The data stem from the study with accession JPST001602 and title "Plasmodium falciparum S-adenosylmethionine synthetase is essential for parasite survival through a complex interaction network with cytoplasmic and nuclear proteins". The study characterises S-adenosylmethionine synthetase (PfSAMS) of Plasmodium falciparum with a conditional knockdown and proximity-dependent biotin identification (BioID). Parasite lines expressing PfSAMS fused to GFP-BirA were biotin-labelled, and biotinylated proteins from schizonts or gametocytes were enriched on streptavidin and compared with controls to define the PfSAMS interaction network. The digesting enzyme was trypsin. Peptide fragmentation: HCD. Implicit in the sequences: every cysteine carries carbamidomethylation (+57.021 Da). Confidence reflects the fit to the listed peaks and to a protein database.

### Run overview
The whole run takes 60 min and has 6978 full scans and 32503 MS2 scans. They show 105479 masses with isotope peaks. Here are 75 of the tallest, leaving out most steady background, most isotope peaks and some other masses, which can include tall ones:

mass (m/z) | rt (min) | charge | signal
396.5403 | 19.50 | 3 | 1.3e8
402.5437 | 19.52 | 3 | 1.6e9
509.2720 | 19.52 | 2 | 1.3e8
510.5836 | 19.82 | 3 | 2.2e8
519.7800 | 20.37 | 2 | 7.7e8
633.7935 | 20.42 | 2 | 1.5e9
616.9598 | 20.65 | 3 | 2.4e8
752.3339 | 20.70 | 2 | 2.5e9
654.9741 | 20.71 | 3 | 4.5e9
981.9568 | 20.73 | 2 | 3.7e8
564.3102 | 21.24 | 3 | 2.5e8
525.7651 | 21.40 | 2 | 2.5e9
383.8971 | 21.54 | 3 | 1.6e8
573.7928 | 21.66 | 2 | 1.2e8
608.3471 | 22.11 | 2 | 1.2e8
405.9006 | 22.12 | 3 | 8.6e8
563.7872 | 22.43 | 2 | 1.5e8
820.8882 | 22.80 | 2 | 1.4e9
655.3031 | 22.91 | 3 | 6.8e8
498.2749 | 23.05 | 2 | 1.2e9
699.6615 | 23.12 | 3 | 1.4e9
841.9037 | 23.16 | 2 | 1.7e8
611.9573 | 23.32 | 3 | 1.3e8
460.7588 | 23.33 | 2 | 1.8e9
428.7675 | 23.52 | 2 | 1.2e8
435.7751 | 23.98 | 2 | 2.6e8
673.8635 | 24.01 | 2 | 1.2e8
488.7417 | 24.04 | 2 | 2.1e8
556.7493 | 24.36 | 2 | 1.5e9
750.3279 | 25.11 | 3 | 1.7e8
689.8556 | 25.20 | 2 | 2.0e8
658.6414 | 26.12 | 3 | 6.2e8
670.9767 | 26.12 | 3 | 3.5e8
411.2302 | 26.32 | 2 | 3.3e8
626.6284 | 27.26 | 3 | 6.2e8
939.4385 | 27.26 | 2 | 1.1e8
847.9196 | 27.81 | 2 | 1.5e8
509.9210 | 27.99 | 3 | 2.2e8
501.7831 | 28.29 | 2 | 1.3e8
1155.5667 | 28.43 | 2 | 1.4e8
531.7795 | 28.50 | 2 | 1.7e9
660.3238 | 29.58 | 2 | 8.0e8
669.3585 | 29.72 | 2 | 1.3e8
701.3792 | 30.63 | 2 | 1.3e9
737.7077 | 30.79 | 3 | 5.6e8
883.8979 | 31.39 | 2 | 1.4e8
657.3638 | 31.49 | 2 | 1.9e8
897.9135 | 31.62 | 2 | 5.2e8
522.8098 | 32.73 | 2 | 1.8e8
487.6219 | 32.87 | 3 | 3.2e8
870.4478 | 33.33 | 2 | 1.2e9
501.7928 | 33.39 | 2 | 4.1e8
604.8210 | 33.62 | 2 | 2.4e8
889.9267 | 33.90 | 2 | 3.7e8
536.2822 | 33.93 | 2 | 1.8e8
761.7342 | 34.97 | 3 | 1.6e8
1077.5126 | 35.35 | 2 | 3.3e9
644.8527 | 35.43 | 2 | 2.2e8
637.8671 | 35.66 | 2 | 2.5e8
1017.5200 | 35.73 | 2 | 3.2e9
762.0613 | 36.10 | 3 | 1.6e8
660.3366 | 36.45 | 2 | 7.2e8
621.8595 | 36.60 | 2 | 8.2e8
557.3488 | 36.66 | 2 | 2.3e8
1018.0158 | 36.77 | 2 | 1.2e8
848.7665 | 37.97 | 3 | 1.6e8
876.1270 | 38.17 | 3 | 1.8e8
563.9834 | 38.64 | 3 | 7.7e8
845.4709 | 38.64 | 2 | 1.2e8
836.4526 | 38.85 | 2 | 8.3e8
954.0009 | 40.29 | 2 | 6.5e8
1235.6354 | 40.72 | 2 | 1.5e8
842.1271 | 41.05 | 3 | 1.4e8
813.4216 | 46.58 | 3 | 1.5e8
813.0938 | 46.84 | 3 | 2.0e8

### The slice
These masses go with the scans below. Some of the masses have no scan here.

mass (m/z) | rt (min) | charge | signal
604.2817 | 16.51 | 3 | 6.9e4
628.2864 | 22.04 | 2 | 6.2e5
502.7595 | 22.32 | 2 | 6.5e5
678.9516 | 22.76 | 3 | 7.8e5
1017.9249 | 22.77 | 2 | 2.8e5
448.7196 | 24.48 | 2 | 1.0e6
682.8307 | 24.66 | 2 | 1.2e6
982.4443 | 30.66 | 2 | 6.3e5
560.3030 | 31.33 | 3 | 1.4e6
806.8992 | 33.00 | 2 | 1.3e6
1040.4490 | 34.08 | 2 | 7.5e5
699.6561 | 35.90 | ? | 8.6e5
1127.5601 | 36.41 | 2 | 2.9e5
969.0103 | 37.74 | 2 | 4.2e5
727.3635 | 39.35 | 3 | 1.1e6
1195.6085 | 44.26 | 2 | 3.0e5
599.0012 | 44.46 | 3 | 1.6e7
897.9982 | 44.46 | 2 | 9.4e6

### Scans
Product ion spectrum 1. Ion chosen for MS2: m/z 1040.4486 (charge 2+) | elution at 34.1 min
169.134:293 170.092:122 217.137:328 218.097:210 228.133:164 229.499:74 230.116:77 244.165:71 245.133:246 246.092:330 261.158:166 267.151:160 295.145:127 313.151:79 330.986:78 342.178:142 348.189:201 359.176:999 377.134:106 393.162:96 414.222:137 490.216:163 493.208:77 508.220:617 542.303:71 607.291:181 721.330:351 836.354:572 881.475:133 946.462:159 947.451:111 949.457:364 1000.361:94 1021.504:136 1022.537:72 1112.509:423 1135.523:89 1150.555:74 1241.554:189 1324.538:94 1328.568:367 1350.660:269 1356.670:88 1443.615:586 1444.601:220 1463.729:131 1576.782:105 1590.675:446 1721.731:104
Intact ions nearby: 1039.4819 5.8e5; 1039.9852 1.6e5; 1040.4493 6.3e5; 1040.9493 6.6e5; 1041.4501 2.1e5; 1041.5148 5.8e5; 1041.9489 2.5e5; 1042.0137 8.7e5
Peak identities: y2 +NK at 261.158, y3 +S at 348.189, y4 +C at 508.220, y5 +V at 607.291, y6 +N at 721.330, y7 +D at 836.354, y8 +I at 949.457, y9 +Y at 1112.509, y10 +E at 1241.554, y11 +S at 1328.568, y12 +D at 1443.615, y13 +F at 1590.675, y14 +M at 1721.731, b2 +LM at 245.133, b3 +N at 359.176, b4 +M at 490.216, a2 at 217.137, internal-MN-28 at 218.097, internal-MN at 246.092, internal-MNM at 377.134, internal-NMF at 393.162
Best match: LMNMFDSEYIDNVCSNK
Est. probability: 0.99

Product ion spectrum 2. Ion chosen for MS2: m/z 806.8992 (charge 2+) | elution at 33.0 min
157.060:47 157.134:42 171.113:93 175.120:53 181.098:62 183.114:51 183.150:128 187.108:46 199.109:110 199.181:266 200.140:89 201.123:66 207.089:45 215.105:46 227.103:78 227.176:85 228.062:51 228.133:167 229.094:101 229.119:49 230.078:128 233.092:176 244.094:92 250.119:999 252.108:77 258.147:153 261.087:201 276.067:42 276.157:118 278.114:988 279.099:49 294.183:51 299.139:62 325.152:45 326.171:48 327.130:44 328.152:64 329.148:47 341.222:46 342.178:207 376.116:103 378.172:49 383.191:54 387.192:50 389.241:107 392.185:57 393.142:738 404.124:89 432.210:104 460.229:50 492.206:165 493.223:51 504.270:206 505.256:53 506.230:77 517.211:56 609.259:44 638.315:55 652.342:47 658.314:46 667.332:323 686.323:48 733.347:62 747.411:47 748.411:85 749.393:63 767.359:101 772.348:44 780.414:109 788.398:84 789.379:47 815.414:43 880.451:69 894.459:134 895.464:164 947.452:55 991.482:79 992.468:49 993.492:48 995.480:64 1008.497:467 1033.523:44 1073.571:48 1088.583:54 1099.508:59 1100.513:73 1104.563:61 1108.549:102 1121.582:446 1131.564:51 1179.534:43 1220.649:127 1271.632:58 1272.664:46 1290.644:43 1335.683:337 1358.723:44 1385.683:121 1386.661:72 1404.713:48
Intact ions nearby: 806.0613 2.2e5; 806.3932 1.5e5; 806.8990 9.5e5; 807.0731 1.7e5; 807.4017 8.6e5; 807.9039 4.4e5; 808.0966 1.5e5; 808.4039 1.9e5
Peak identities: y2 +EK at 276.157, y3 +I at 389.241, y4 +D at 504.270, y5 +Y at 667.332, y6 +I at 780.414, y7 +N at 894.459, y8 +N at 1008.497, y9 +I at 1121.582, y10 +V at 1220.649, y11 +D at 1335.683, b2 +NY at 278.114, b3 +D at 393.142, b4 +V at 492.206, y2-18 at 258.147, y8-17 at 991.482, y9-17 at 1104.563, b2-17 at 261.087, b3-17 at 376.116, a2 at 250.119, internal-DV-28 at 187.108, internal-IN-28 at 200.140, internal-DI-28 at 201.123, internal-DV at 215.105, internal-IN at 228.133, internal-NN at 229.094, internal-DI at 229.119, internal-YD at 279.099, internal-INN at 342.178, internal-IYD at 392.185
Best match: NYDVINNIYDIEK
Est. probability: 0.99
Probably mixed in: LINYDLLEQEAYK (2+, m/z 806.42): b2 at 227.176, b3 at 341.222, y5 at 638.315, y6 at 767.359, y9 at 1108.549

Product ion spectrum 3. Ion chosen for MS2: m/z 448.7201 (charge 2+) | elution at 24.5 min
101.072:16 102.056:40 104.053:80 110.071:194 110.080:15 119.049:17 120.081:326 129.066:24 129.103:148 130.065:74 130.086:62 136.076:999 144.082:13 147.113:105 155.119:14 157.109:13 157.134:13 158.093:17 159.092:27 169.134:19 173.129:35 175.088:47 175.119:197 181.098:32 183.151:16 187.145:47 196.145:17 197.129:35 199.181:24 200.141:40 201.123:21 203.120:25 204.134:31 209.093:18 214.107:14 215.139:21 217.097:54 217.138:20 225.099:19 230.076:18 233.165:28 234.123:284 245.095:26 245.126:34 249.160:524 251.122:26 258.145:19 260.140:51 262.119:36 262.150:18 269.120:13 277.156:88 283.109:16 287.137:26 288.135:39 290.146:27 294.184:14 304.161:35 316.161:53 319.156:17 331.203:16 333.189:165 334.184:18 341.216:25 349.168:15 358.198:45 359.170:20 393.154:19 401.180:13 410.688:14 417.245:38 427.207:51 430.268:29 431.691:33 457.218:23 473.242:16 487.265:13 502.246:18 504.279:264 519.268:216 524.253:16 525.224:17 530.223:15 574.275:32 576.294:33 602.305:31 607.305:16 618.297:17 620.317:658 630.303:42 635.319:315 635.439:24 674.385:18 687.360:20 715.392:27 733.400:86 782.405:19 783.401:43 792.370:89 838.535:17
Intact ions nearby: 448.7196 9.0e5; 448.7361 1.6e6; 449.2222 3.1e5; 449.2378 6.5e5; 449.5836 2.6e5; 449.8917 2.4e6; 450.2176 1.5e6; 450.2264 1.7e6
Peak identities: y1 +R at 175.119, y2 +E at 304.161, y3 +I at 417.245, y4 +S at 504.279, y5 +M at 635.319, b2 +NF at 262.119, b3 +M at 393.154, y1-18 at 157.109, y1-17 at 158.093, y2-17 at 287.137, y5-17 at 618.297, b2-17 at 245.095, a2 at 234.123, immonium E at 102.056, immonium M at 104.053, immonium F at 120.081
Best match: NFMSIER
Est. probability: 0.99

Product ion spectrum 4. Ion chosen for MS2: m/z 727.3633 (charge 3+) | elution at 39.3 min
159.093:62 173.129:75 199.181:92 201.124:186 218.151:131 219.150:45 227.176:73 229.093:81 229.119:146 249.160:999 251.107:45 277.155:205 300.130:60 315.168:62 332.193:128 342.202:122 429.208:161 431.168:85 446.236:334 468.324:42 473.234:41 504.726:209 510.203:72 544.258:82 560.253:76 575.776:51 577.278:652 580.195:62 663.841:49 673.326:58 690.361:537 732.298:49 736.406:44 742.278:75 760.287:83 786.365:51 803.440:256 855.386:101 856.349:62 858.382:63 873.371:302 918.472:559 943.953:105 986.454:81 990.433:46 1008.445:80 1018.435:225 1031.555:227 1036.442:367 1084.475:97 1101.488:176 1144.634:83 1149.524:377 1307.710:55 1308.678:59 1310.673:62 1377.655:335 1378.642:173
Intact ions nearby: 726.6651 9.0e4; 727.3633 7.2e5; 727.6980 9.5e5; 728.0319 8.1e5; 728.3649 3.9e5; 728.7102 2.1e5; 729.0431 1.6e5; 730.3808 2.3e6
Peak identities: y2 +AK at 218.151, y3 +N at 332.193, y4 +N at 446.236, y5 +M at 577.278, y6 +L at 690.361, y7 +I at 803.440, y8 +D at 918.472, y9 +I at 1031.555, y10 +I at 1144.634, y11 +Y at 1307.710, b2 +YI at 277.155, b7 at 873.371, b8 +Y at 1036.442, b9 +I at 1149.524, y2-17 at 201.124, y3-17 at 315.168, y4-17 at 429.208, y5-17 at 560.253, y16-17^2+ at 943.953, b7-17 at 856.349, b8-18 at 1018.435, b8-17^2+ at 510.203, a2 at 249.160, a8 at 1008.445, internal-II-28 at 199.181, internal-II at 227.176, internal-NN at 229.093, internal-ID at 229.119, internal-NNA at 300.130, internal-IID at 342.202, internal-MNNA at 431.168
Best match: YIQDEHSYIIDILMNNAK
Est. probability: 0.99

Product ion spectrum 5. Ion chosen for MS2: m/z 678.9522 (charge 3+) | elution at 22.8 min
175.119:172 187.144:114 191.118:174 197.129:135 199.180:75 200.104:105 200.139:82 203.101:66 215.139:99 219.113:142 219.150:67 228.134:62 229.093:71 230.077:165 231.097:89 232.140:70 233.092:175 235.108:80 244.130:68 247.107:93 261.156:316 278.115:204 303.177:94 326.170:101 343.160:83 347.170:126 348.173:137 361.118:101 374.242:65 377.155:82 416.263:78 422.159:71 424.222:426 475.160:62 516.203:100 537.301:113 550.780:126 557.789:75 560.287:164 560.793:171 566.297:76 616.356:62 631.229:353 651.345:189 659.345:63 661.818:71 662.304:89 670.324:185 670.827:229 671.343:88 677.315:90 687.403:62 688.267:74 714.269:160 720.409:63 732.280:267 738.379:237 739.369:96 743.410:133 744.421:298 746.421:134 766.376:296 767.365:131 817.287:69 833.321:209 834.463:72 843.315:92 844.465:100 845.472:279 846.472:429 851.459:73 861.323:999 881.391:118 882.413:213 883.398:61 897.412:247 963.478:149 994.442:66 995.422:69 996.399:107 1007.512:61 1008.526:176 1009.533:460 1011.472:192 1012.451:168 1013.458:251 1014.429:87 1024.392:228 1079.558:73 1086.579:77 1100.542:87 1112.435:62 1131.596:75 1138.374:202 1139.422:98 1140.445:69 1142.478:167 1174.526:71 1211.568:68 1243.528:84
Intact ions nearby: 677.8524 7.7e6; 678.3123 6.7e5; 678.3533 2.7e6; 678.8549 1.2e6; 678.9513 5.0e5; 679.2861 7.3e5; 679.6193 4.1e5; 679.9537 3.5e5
Peak identities: y2 +NK at 261.156, y3 +Y at 424.222, y4 +I at 537.301, y5 +N at 651.345, y5^2+ at 326.170, y6 +D at 766.376, y7 +M at 897.412, y8 +N at 1011.472, y9 +Y at 1174.526, b4 at 516.203, b5 +D at 631.229, b6 +T at 732.280, b7 +E at 861.323, b8 +Y at 1024.392, y2-17 at 244.130, y8-17 at 994.442, b6-18 at 714.269, b7-18 at 843.315, b7-18^2+ at 422.159, internal-DNI at 343.160, internal-NMD at 361.118, internal-NMDN at 475.160
Best match: DREDDTEYNMDNIYNK
Est. probability: 0.99

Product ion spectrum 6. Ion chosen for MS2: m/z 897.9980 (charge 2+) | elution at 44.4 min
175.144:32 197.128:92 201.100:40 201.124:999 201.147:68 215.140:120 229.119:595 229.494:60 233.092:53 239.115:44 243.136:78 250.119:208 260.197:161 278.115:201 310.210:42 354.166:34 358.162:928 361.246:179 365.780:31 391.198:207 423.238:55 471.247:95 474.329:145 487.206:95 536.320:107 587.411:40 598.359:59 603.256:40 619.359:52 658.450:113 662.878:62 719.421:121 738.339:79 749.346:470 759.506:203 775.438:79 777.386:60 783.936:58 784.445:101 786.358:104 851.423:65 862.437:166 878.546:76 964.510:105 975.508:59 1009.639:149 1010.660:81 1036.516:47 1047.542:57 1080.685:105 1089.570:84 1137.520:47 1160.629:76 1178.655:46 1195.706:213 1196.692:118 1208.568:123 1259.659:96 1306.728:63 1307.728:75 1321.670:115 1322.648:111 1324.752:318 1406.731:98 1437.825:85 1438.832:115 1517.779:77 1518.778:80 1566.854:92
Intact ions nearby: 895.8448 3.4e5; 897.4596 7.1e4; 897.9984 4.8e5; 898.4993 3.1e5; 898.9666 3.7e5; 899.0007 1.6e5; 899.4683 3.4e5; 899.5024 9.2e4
Peak identities: y2 +LK at 260.197, y3 +T at 361.246, y4 +L at 474.329, y5 +I at 587.411, y6 +A at 658.450, y7 +T at 759.506, y9 +IH at 1009.639, y10 +A at 1080.685, y11 +D at 1195.706, y11^2+ at 598.359, y12 +E at 1324.752, y12^2+ at 662.878, y13 +I at 1437.825, y13^2+ at 719.421, y14 +E at 1566.854, y14^2+ at 783.936, b2 +DI at 229.119, b3 +E at 358.162, b4 +I at 471.247, b7 +EDA at 786.358, b10 +IHT at 1137.520, b11 +A at 1208.568, b12 +I at 1321.670, y8-18 at 878.546, y11-17 at 1178.655, y12-18 at 1306.728, y12-17 at 1307.728, y14-17^2+ at 775.438, b14-18 at 1517.779, a2 at 201.124, internal-LT-18 at 197.128, internal-LT at 215.140, internal-HT at 239.115, internal-IE at 243.136, internal-AIHT at 423.238, internal-EIED at 487.206, y13 isotope at 1438.832, b14-18 isotope at 1518.778
Best match: DIEIEDAIHTAILTLK
Est. probability: 0.90
Competing matches: DLELEDAIHTAILTLK (prob. 0.10)
Probably mixed in: NYLFGLNLLPEDNFK (2+, m/z 898.97): b2 at 278.115, b3 at 391.198, y6 at 749.346, y7 at 862.437, y11 at 1259.659, y12 at 1406.731

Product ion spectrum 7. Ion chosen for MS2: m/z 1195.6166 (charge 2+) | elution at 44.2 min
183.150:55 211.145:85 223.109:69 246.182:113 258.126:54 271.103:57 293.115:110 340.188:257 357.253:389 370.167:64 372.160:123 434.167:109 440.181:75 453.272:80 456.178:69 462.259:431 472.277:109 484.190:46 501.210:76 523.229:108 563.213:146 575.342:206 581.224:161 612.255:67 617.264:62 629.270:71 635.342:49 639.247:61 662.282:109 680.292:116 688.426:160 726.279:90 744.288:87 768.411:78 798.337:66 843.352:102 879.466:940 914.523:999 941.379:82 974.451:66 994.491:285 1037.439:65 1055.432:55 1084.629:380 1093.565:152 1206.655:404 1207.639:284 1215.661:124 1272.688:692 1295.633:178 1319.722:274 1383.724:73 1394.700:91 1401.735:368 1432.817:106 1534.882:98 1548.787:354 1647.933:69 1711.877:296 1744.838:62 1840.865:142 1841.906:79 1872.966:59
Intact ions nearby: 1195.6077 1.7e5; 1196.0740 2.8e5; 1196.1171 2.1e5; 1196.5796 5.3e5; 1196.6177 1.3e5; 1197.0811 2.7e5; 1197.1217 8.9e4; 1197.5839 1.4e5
Peak identities: y3 +PIK at 357.253, y4 +D at 472.277, y5 +Y at 635.342, y7 +PF at 879.466, y8 +D at 994.491, y9 +V at 1093.565, y10 +L at 1206.655, y11 +I at 1319.722, y12 +L at 1432.817, b2 +WA at 258.126, b3 +N at 372.160, b4 +E at 501.210, b5 +Q at 629.270, y16-17 at 1872.966, b4-17 at 484.190, b6-17 at 726.279, b8-17 at 941.379
Best match: WANEQNNTLILVDPFYDPIK
Est. probability: 0.90

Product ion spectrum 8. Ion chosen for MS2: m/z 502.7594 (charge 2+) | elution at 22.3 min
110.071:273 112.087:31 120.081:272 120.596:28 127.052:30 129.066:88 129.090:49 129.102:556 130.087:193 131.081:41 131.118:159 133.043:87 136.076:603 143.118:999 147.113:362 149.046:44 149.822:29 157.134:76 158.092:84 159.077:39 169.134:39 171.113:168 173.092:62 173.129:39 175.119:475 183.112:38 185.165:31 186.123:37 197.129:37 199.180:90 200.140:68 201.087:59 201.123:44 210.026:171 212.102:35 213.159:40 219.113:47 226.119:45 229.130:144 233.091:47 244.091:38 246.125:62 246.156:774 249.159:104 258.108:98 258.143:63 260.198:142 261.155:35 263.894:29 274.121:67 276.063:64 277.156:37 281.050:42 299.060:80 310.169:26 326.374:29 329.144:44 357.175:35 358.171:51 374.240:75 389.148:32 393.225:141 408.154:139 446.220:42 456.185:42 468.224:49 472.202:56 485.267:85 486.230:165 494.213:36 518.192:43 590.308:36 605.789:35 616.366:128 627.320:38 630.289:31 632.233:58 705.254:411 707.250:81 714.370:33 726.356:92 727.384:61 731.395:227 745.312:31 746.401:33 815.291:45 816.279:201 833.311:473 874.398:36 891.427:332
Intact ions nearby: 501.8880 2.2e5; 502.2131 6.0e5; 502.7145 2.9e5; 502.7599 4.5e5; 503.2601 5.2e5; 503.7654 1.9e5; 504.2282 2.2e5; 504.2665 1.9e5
Peak identities: y1 +K at 147.113, y2 +I at 260.198, y3 +N at 374.240, y5 +LE at 616.366, y6 +D at 731.395, y7 +C at 891.427, y7^2+ at 446.220, b2 +IC at 274.121, b3 +D at 389.148, b6 +LEN at 745.312, y1-18 at 129.102, y1-17 at 130.087, y4-18 at 485.267, y6-17 at 714.370, y7-17 at 874.398, a2 at 246.125, immonium C(cam) at 133.043
Best match: ICDLENIK
Est. probability: 0.99

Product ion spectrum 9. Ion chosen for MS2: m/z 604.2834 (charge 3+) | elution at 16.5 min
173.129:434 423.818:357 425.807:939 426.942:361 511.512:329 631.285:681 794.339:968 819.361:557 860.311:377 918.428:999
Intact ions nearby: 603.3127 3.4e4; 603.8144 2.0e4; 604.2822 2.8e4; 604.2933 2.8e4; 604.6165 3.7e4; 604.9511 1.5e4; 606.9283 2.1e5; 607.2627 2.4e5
Peak identities: y7 at 819.361, y8 +V at 918.428, b6 at 631.285, b7 +Y at 794.339
Best match: RGTDSNYVVDENTQGR
Est. probability: 0.90

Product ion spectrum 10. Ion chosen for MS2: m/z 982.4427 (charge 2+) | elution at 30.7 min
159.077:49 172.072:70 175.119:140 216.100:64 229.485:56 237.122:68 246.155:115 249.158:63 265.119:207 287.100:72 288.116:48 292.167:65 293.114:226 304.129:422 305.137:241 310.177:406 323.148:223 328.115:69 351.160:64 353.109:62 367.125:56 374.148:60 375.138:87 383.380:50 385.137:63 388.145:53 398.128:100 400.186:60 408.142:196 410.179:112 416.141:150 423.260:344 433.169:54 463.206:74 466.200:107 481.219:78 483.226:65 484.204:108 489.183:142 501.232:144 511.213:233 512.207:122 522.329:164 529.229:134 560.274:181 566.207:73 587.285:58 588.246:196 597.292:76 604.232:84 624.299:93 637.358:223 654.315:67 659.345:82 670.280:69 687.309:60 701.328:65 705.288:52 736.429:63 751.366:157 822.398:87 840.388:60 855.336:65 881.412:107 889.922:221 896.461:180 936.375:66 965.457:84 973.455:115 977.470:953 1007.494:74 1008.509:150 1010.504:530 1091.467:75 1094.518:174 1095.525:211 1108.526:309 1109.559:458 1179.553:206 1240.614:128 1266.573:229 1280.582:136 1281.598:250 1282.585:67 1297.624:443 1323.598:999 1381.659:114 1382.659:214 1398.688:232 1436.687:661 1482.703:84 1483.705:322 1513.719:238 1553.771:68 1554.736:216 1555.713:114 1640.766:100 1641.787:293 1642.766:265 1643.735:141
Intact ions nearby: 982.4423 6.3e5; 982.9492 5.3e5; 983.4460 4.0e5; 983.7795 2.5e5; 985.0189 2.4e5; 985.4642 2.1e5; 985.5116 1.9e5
Peak identities: y2 +YK at 310.177, y3 +I at 423.260, y4 +V at 522.329, y5 +D at 637.358, y6 +V at 736.429, y7 +C at 896.461, y8 +N at 1010.504, y9 +V at 1109.559, y10 +M at 1240.614, y11 +G at 1297.624, y12 +T at 1398.688, y13 +D at 1513.719, y14 +E at 1642.766, b2 +GT at 159.077, b5 +YED at 566.207, b8 +TGM at 855.336, y2-18 at 292.167, y11-17 at 1280.582, y12-17 at 1381.659, b3-18 at 304.129, b4-18 at 433.169, b9-18 at 936.375, precursor-18^2+ at 973.455, internal-VNC at 374.148, internal-CVD at 375.138, internal-YED at 408.142, internal-NCVD at 489.183
Best match: GTYEDTGMVNCVDVIYK
Est. probability: 0.99

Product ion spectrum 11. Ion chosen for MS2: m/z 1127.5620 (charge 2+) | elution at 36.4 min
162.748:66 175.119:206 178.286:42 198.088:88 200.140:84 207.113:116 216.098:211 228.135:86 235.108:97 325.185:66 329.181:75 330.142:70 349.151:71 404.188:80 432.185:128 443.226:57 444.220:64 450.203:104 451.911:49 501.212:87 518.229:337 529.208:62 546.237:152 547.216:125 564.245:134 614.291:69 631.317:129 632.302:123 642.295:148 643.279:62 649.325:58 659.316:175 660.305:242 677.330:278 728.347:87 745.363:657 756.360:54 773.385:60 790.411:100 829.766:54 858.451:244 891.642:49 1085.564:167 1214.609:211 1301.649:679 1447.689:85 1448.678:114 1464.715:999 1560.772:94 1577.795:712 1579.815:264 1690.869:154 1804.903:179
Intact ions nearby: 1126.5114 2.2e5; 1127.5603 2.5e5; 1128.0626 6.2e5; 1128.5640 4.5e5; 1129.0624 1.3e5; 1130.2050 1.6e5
Peak identities: y1 +R at 175.119, y3 +ND at 404.188, y4 +N at 518.229, y5 +I at 631.317, y6 +N at 745.363, y7 +I at 858.451, y9 +NL at 1085.564, y10 +E at 1214.609, y11 +S at 1301.649, y12 +Y at 1464.715, y13 +I at 1577.795, y14 +I at 1690.869, y15 +N at 1804.903, b2 +SF at 235.108, b3 +N at 349.151, b4 +T at 450.203, b5 +N at 564.245, b6 +I at 677.330, b7 +I at 790.411, y4-17 at 501.212, y5-17 at 614.291, y6-17 at 728.347, y12-17 at 1447.689, y13-17 at 1560.772, b4-18 at 432.185, b5-18 at 546.237, b5-17 at 547.216, b6-18 at 659.316, b6-17 at 660.305, b7-17 at 773.385, a2 at 207.113, internal-NT-18 at 198.088, internal-NI-28 at 200.140, internal-NT at 216.098, internal-NI at 228.135, internal-TNI at 329.181, internal-NTN at 330.142, internal-NTNI at 443.226
Best match: SFNTNIIYSENLININNDR
Est. probability: 0.99

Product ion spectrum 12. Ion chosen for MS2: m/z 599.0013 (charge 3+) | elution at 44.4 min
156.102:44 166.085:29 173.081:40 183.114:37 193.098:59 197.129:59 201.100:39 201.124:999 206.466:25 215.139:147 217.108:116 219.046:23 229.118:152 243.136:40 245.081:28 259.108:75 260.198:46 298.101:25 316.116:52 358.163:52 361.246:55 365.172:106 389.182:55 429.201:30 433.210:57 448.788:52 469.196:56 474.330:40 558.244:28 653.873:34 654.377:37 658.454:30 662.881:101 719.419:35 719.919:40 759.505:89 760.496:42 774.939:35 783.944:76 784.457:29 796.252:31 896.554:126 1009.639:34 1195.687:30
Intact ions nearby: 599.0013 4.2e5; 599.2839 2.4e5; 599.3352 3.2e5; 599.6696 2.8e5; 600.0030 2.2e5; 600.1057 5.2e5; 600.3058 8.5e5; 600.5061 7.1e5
The same neutral mass as scan 6, at another charge and at about the same time. Recurring here: scan 6's y4, y6, y7, y9, y11, y12^2+, y13^2+ and y14^2+.
Peak identities: y2 +LK at 260.198, y3 +T at 361.246, y4 +L at 474.330, y6 +AI at 658.454, y7 +T at 759.505, y8 +H at 896.554, y8^2+ at 448.788, y9 +I at 1009.639, y11 +DA at 1195.687, y12^2+ +E at 662.881, y13^2+ +I at 719.419, y14^2+ +E at 783.944, b2 +DI at 229.118, b3 +E at 358.163, y12-18^2+ at 653.873, y12-17^2+ at 654.377, y14-18^2+ at 774.939, a2 at 201.124, internal-LT-18 at 197.129, internal-LT at 215.139, internal-IE at 243.136, internal-EDA at 316.116, internal-IEDA at 429.201, y13^2+ isotope at 719.919
Best match: DIEIEDAIHTAILTLK
Est. probability: 0.90
Competing matches: DLELEDAIHTAILTLK (prob. 0.10)

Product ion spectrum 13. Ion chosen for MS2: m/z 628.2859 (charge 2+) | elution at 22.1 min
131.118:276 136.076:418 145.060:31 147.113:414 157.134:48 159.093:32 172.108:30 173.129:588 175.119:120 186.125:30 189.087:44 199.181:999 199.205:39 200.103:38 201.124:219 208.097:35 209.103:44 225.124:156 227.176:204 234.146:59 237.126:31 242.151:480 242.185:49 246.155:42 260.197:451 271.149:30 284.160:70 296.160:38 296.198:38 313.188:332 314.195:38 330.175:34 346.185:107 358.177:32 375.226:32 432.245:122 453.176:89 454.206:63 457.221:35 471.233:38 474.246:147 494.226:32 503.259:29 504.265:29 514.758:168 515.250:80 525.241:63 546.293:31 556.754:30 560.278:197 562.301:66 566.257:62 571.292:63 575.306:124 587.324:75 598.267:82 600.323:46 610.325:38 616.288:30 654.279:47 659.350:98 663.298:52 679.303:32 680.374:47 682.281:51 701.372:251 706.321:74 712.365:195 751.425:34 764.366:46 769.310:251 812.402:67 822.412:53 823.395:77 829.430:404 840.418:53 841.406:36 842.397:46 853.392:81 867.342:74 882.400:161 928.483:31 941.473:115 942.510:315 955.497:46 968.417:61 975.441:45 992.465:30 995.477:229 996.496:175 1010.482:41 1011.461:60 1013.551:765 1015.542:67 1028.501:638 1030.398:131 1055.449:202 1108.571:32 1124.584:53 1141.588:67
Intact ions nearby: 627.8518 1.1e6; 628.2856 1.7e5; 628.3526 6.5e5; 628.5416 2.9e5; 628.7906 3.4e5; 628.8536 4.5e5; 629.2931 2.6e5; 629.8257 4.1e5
Peak identities: y1 +K at 147.113, y2 +S at 234.146, y4 +PT at 432.245, y5 +N at 546.293, y6 +C at 706.321, y7 +F at 853.392, y8 +D at 968.417, y9 +S at 1055.449, b2 +SL at 201.124, a2 at 173.129
Best match: SLSDFCNPTSK
Est. probability: 0.90
Probably mixed in: LQALQNIQGNR (2+, m/z 627.85): y1 at 175.119, b2 at 242.151, b3 at 313.188, y3 at 346.185, y4 at 474.246, y5 at 587.324, y6 at 701.372, y7 at 829.430, y8 at 942.510, y9 at 1013.551

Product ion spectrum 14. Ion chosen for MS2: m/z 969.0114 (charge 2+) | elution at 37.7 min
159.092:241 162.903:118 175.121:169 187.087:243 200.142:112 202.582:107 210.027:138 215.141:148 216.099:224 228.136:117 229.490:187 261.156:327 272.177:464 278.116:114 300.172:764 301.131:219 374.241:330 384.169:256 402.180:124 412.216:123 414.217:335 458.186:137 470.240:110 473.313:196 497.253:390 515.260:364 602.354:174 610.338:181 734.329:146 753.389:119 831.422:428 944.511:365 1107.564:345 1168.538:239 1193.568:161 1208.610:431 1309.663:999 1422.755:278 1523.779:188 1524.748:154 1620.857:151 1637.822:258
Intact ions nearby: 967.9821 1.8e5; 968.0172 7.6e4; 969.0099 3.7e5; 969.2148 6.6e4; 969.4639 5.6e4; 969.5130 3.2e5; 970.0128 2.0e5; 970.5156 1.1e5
Peak identities: y2 +NK at 261.156, y3 +I at 374.241, y4 +V at 473.313, y5 +E at 602.354, y7 +ND at 831.422, y8 +I at 944.511, y9 +Y at 1107.564, y10 +T at 1208.610, y11 +T at 1309.663, y12 +L at 1422.755, y13 +T at 1523.779, y14 +N at 1637.822, b2 +IW at 300.172, b3 +N at 414.217, b4 +T at 515.260, y13-18^2+ at 753.389, b4-18 at 497.253, b5-18 at 610.338, a2 at 272.177, internal-IN-28 at 200.142, internal-TL at 215.141, internal-NT at 216.099, internal-IN at 228.136, internal-WN at 301.131, internal-WNT-18 at 384.169, internal-WNT at 402.180, internal-NDEV at 458.186, immonium W at 159.092
Best match: IWNTLTTYINDEVINK
Est. probability: 0.99

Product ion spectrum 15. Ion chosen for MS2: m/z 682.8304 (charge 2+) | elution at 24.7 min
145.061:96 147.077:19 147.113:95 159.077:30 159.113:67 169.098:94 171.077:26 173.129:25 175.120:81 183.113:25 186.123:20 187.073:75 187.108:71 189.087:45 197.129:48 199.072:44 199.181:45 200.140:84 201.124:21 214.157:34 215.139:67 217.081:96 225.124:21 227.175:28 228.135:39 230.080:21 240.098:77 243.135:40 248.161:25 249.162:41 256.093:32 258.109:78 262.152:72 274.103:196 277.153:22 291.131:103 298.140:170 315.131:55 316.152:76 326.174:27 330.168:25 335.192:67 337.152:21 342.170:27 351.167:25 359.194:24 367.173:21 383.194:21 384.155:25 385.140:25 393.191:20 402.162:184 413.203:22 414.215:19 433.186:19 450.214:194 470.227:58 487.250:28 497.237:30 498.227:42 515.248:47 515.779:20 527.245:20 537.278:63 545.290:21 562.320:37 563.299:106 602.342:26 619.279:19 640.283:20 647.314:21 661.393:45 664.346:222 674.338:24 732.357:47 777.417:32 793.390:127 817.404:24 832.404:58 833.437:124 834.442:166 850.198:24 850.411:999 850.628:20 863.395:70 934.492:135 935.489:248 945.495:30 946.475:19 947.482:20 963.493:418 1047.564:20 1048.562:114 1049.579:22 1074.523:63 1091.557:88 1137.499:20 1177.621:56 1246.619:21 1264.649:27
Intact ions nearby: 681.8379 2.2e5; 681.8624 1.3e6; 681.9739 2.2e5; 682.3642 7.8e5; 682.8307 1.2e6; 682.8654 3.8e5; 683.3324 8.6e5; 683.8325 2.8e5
Peak identities: y1 +R at 175.120, y2 +S at 262.152, y3 +M at 393.191, y4 +G at 450.214, y5 +L at 563.299, y6 +T at 664.346, y7 +E at 793.390, y8 +G at 850.411, y9 +L at 963.493, y10 +Q at 1091.557, b2 +SG at 145.061, b3 +E at 274.103, b4 +Q at 402.162, b5 +L at 515.248, y4-17 at 433.186, y5-18 at 545.290, y6-17 at 647.314, y8-18 at 832.404, y9-17 at 946.475, y10-17 at 1074.523, y10-18^2+ at 537.278, b3-18 at 256.093, b4-18 at 384.155, b4-17 at 385.140, b5-18 at 497.237, a5 at 487.250, internal-GE-28 at 159.077, internal-GE at 187.073, internal-TL-18 at 197.129, internal-TL at 215.139, internal-EQ-18 at 240.098, internal-EQ at 258.109, internal-GEQ at 315.131, y9-17 isotope at 947.482
Best match: SGEQLGETLGMSR
Est. probability: 0.99

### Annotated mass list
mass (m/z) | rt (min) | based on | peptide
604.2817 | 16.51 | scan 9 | RGTDSNYVVDENTQGR
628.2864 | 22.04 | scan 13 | SLSDFCNPTSK
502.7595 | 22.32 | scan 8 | ICDLENIK
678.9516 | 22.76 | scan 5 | DREDDTEYNMDNIYNK
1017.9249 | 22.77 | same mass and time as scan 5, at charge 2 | DREDDTEYNMDNIYNK
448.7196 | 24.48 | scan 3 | NFMSIER
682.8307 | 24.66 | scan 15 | SGEQLGETLGMSR
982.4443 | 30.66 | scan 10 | GTYEDTGMVNCVDVIYK
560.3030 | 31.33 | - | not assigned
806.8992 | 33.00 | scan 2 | NYDVINNIYDIEK
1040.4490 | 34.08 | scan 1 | LMNMFDSEYIDNVCSNK
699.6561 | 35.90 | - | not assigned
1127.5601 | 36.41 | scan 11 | SFNTNIIYSENLININNDR
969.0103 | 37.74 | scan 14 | IWNTLTTYINDEVINK
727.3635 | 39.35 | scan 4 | YIQDEHSYIIDILMNNAK
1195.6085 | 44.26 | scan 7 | WANEQNNTLILVDPFYDPIK
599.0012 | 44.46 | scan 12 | DIEIEDAIHTAILTLK
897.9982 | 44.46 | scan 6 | DIEIEDAIHTAILTLK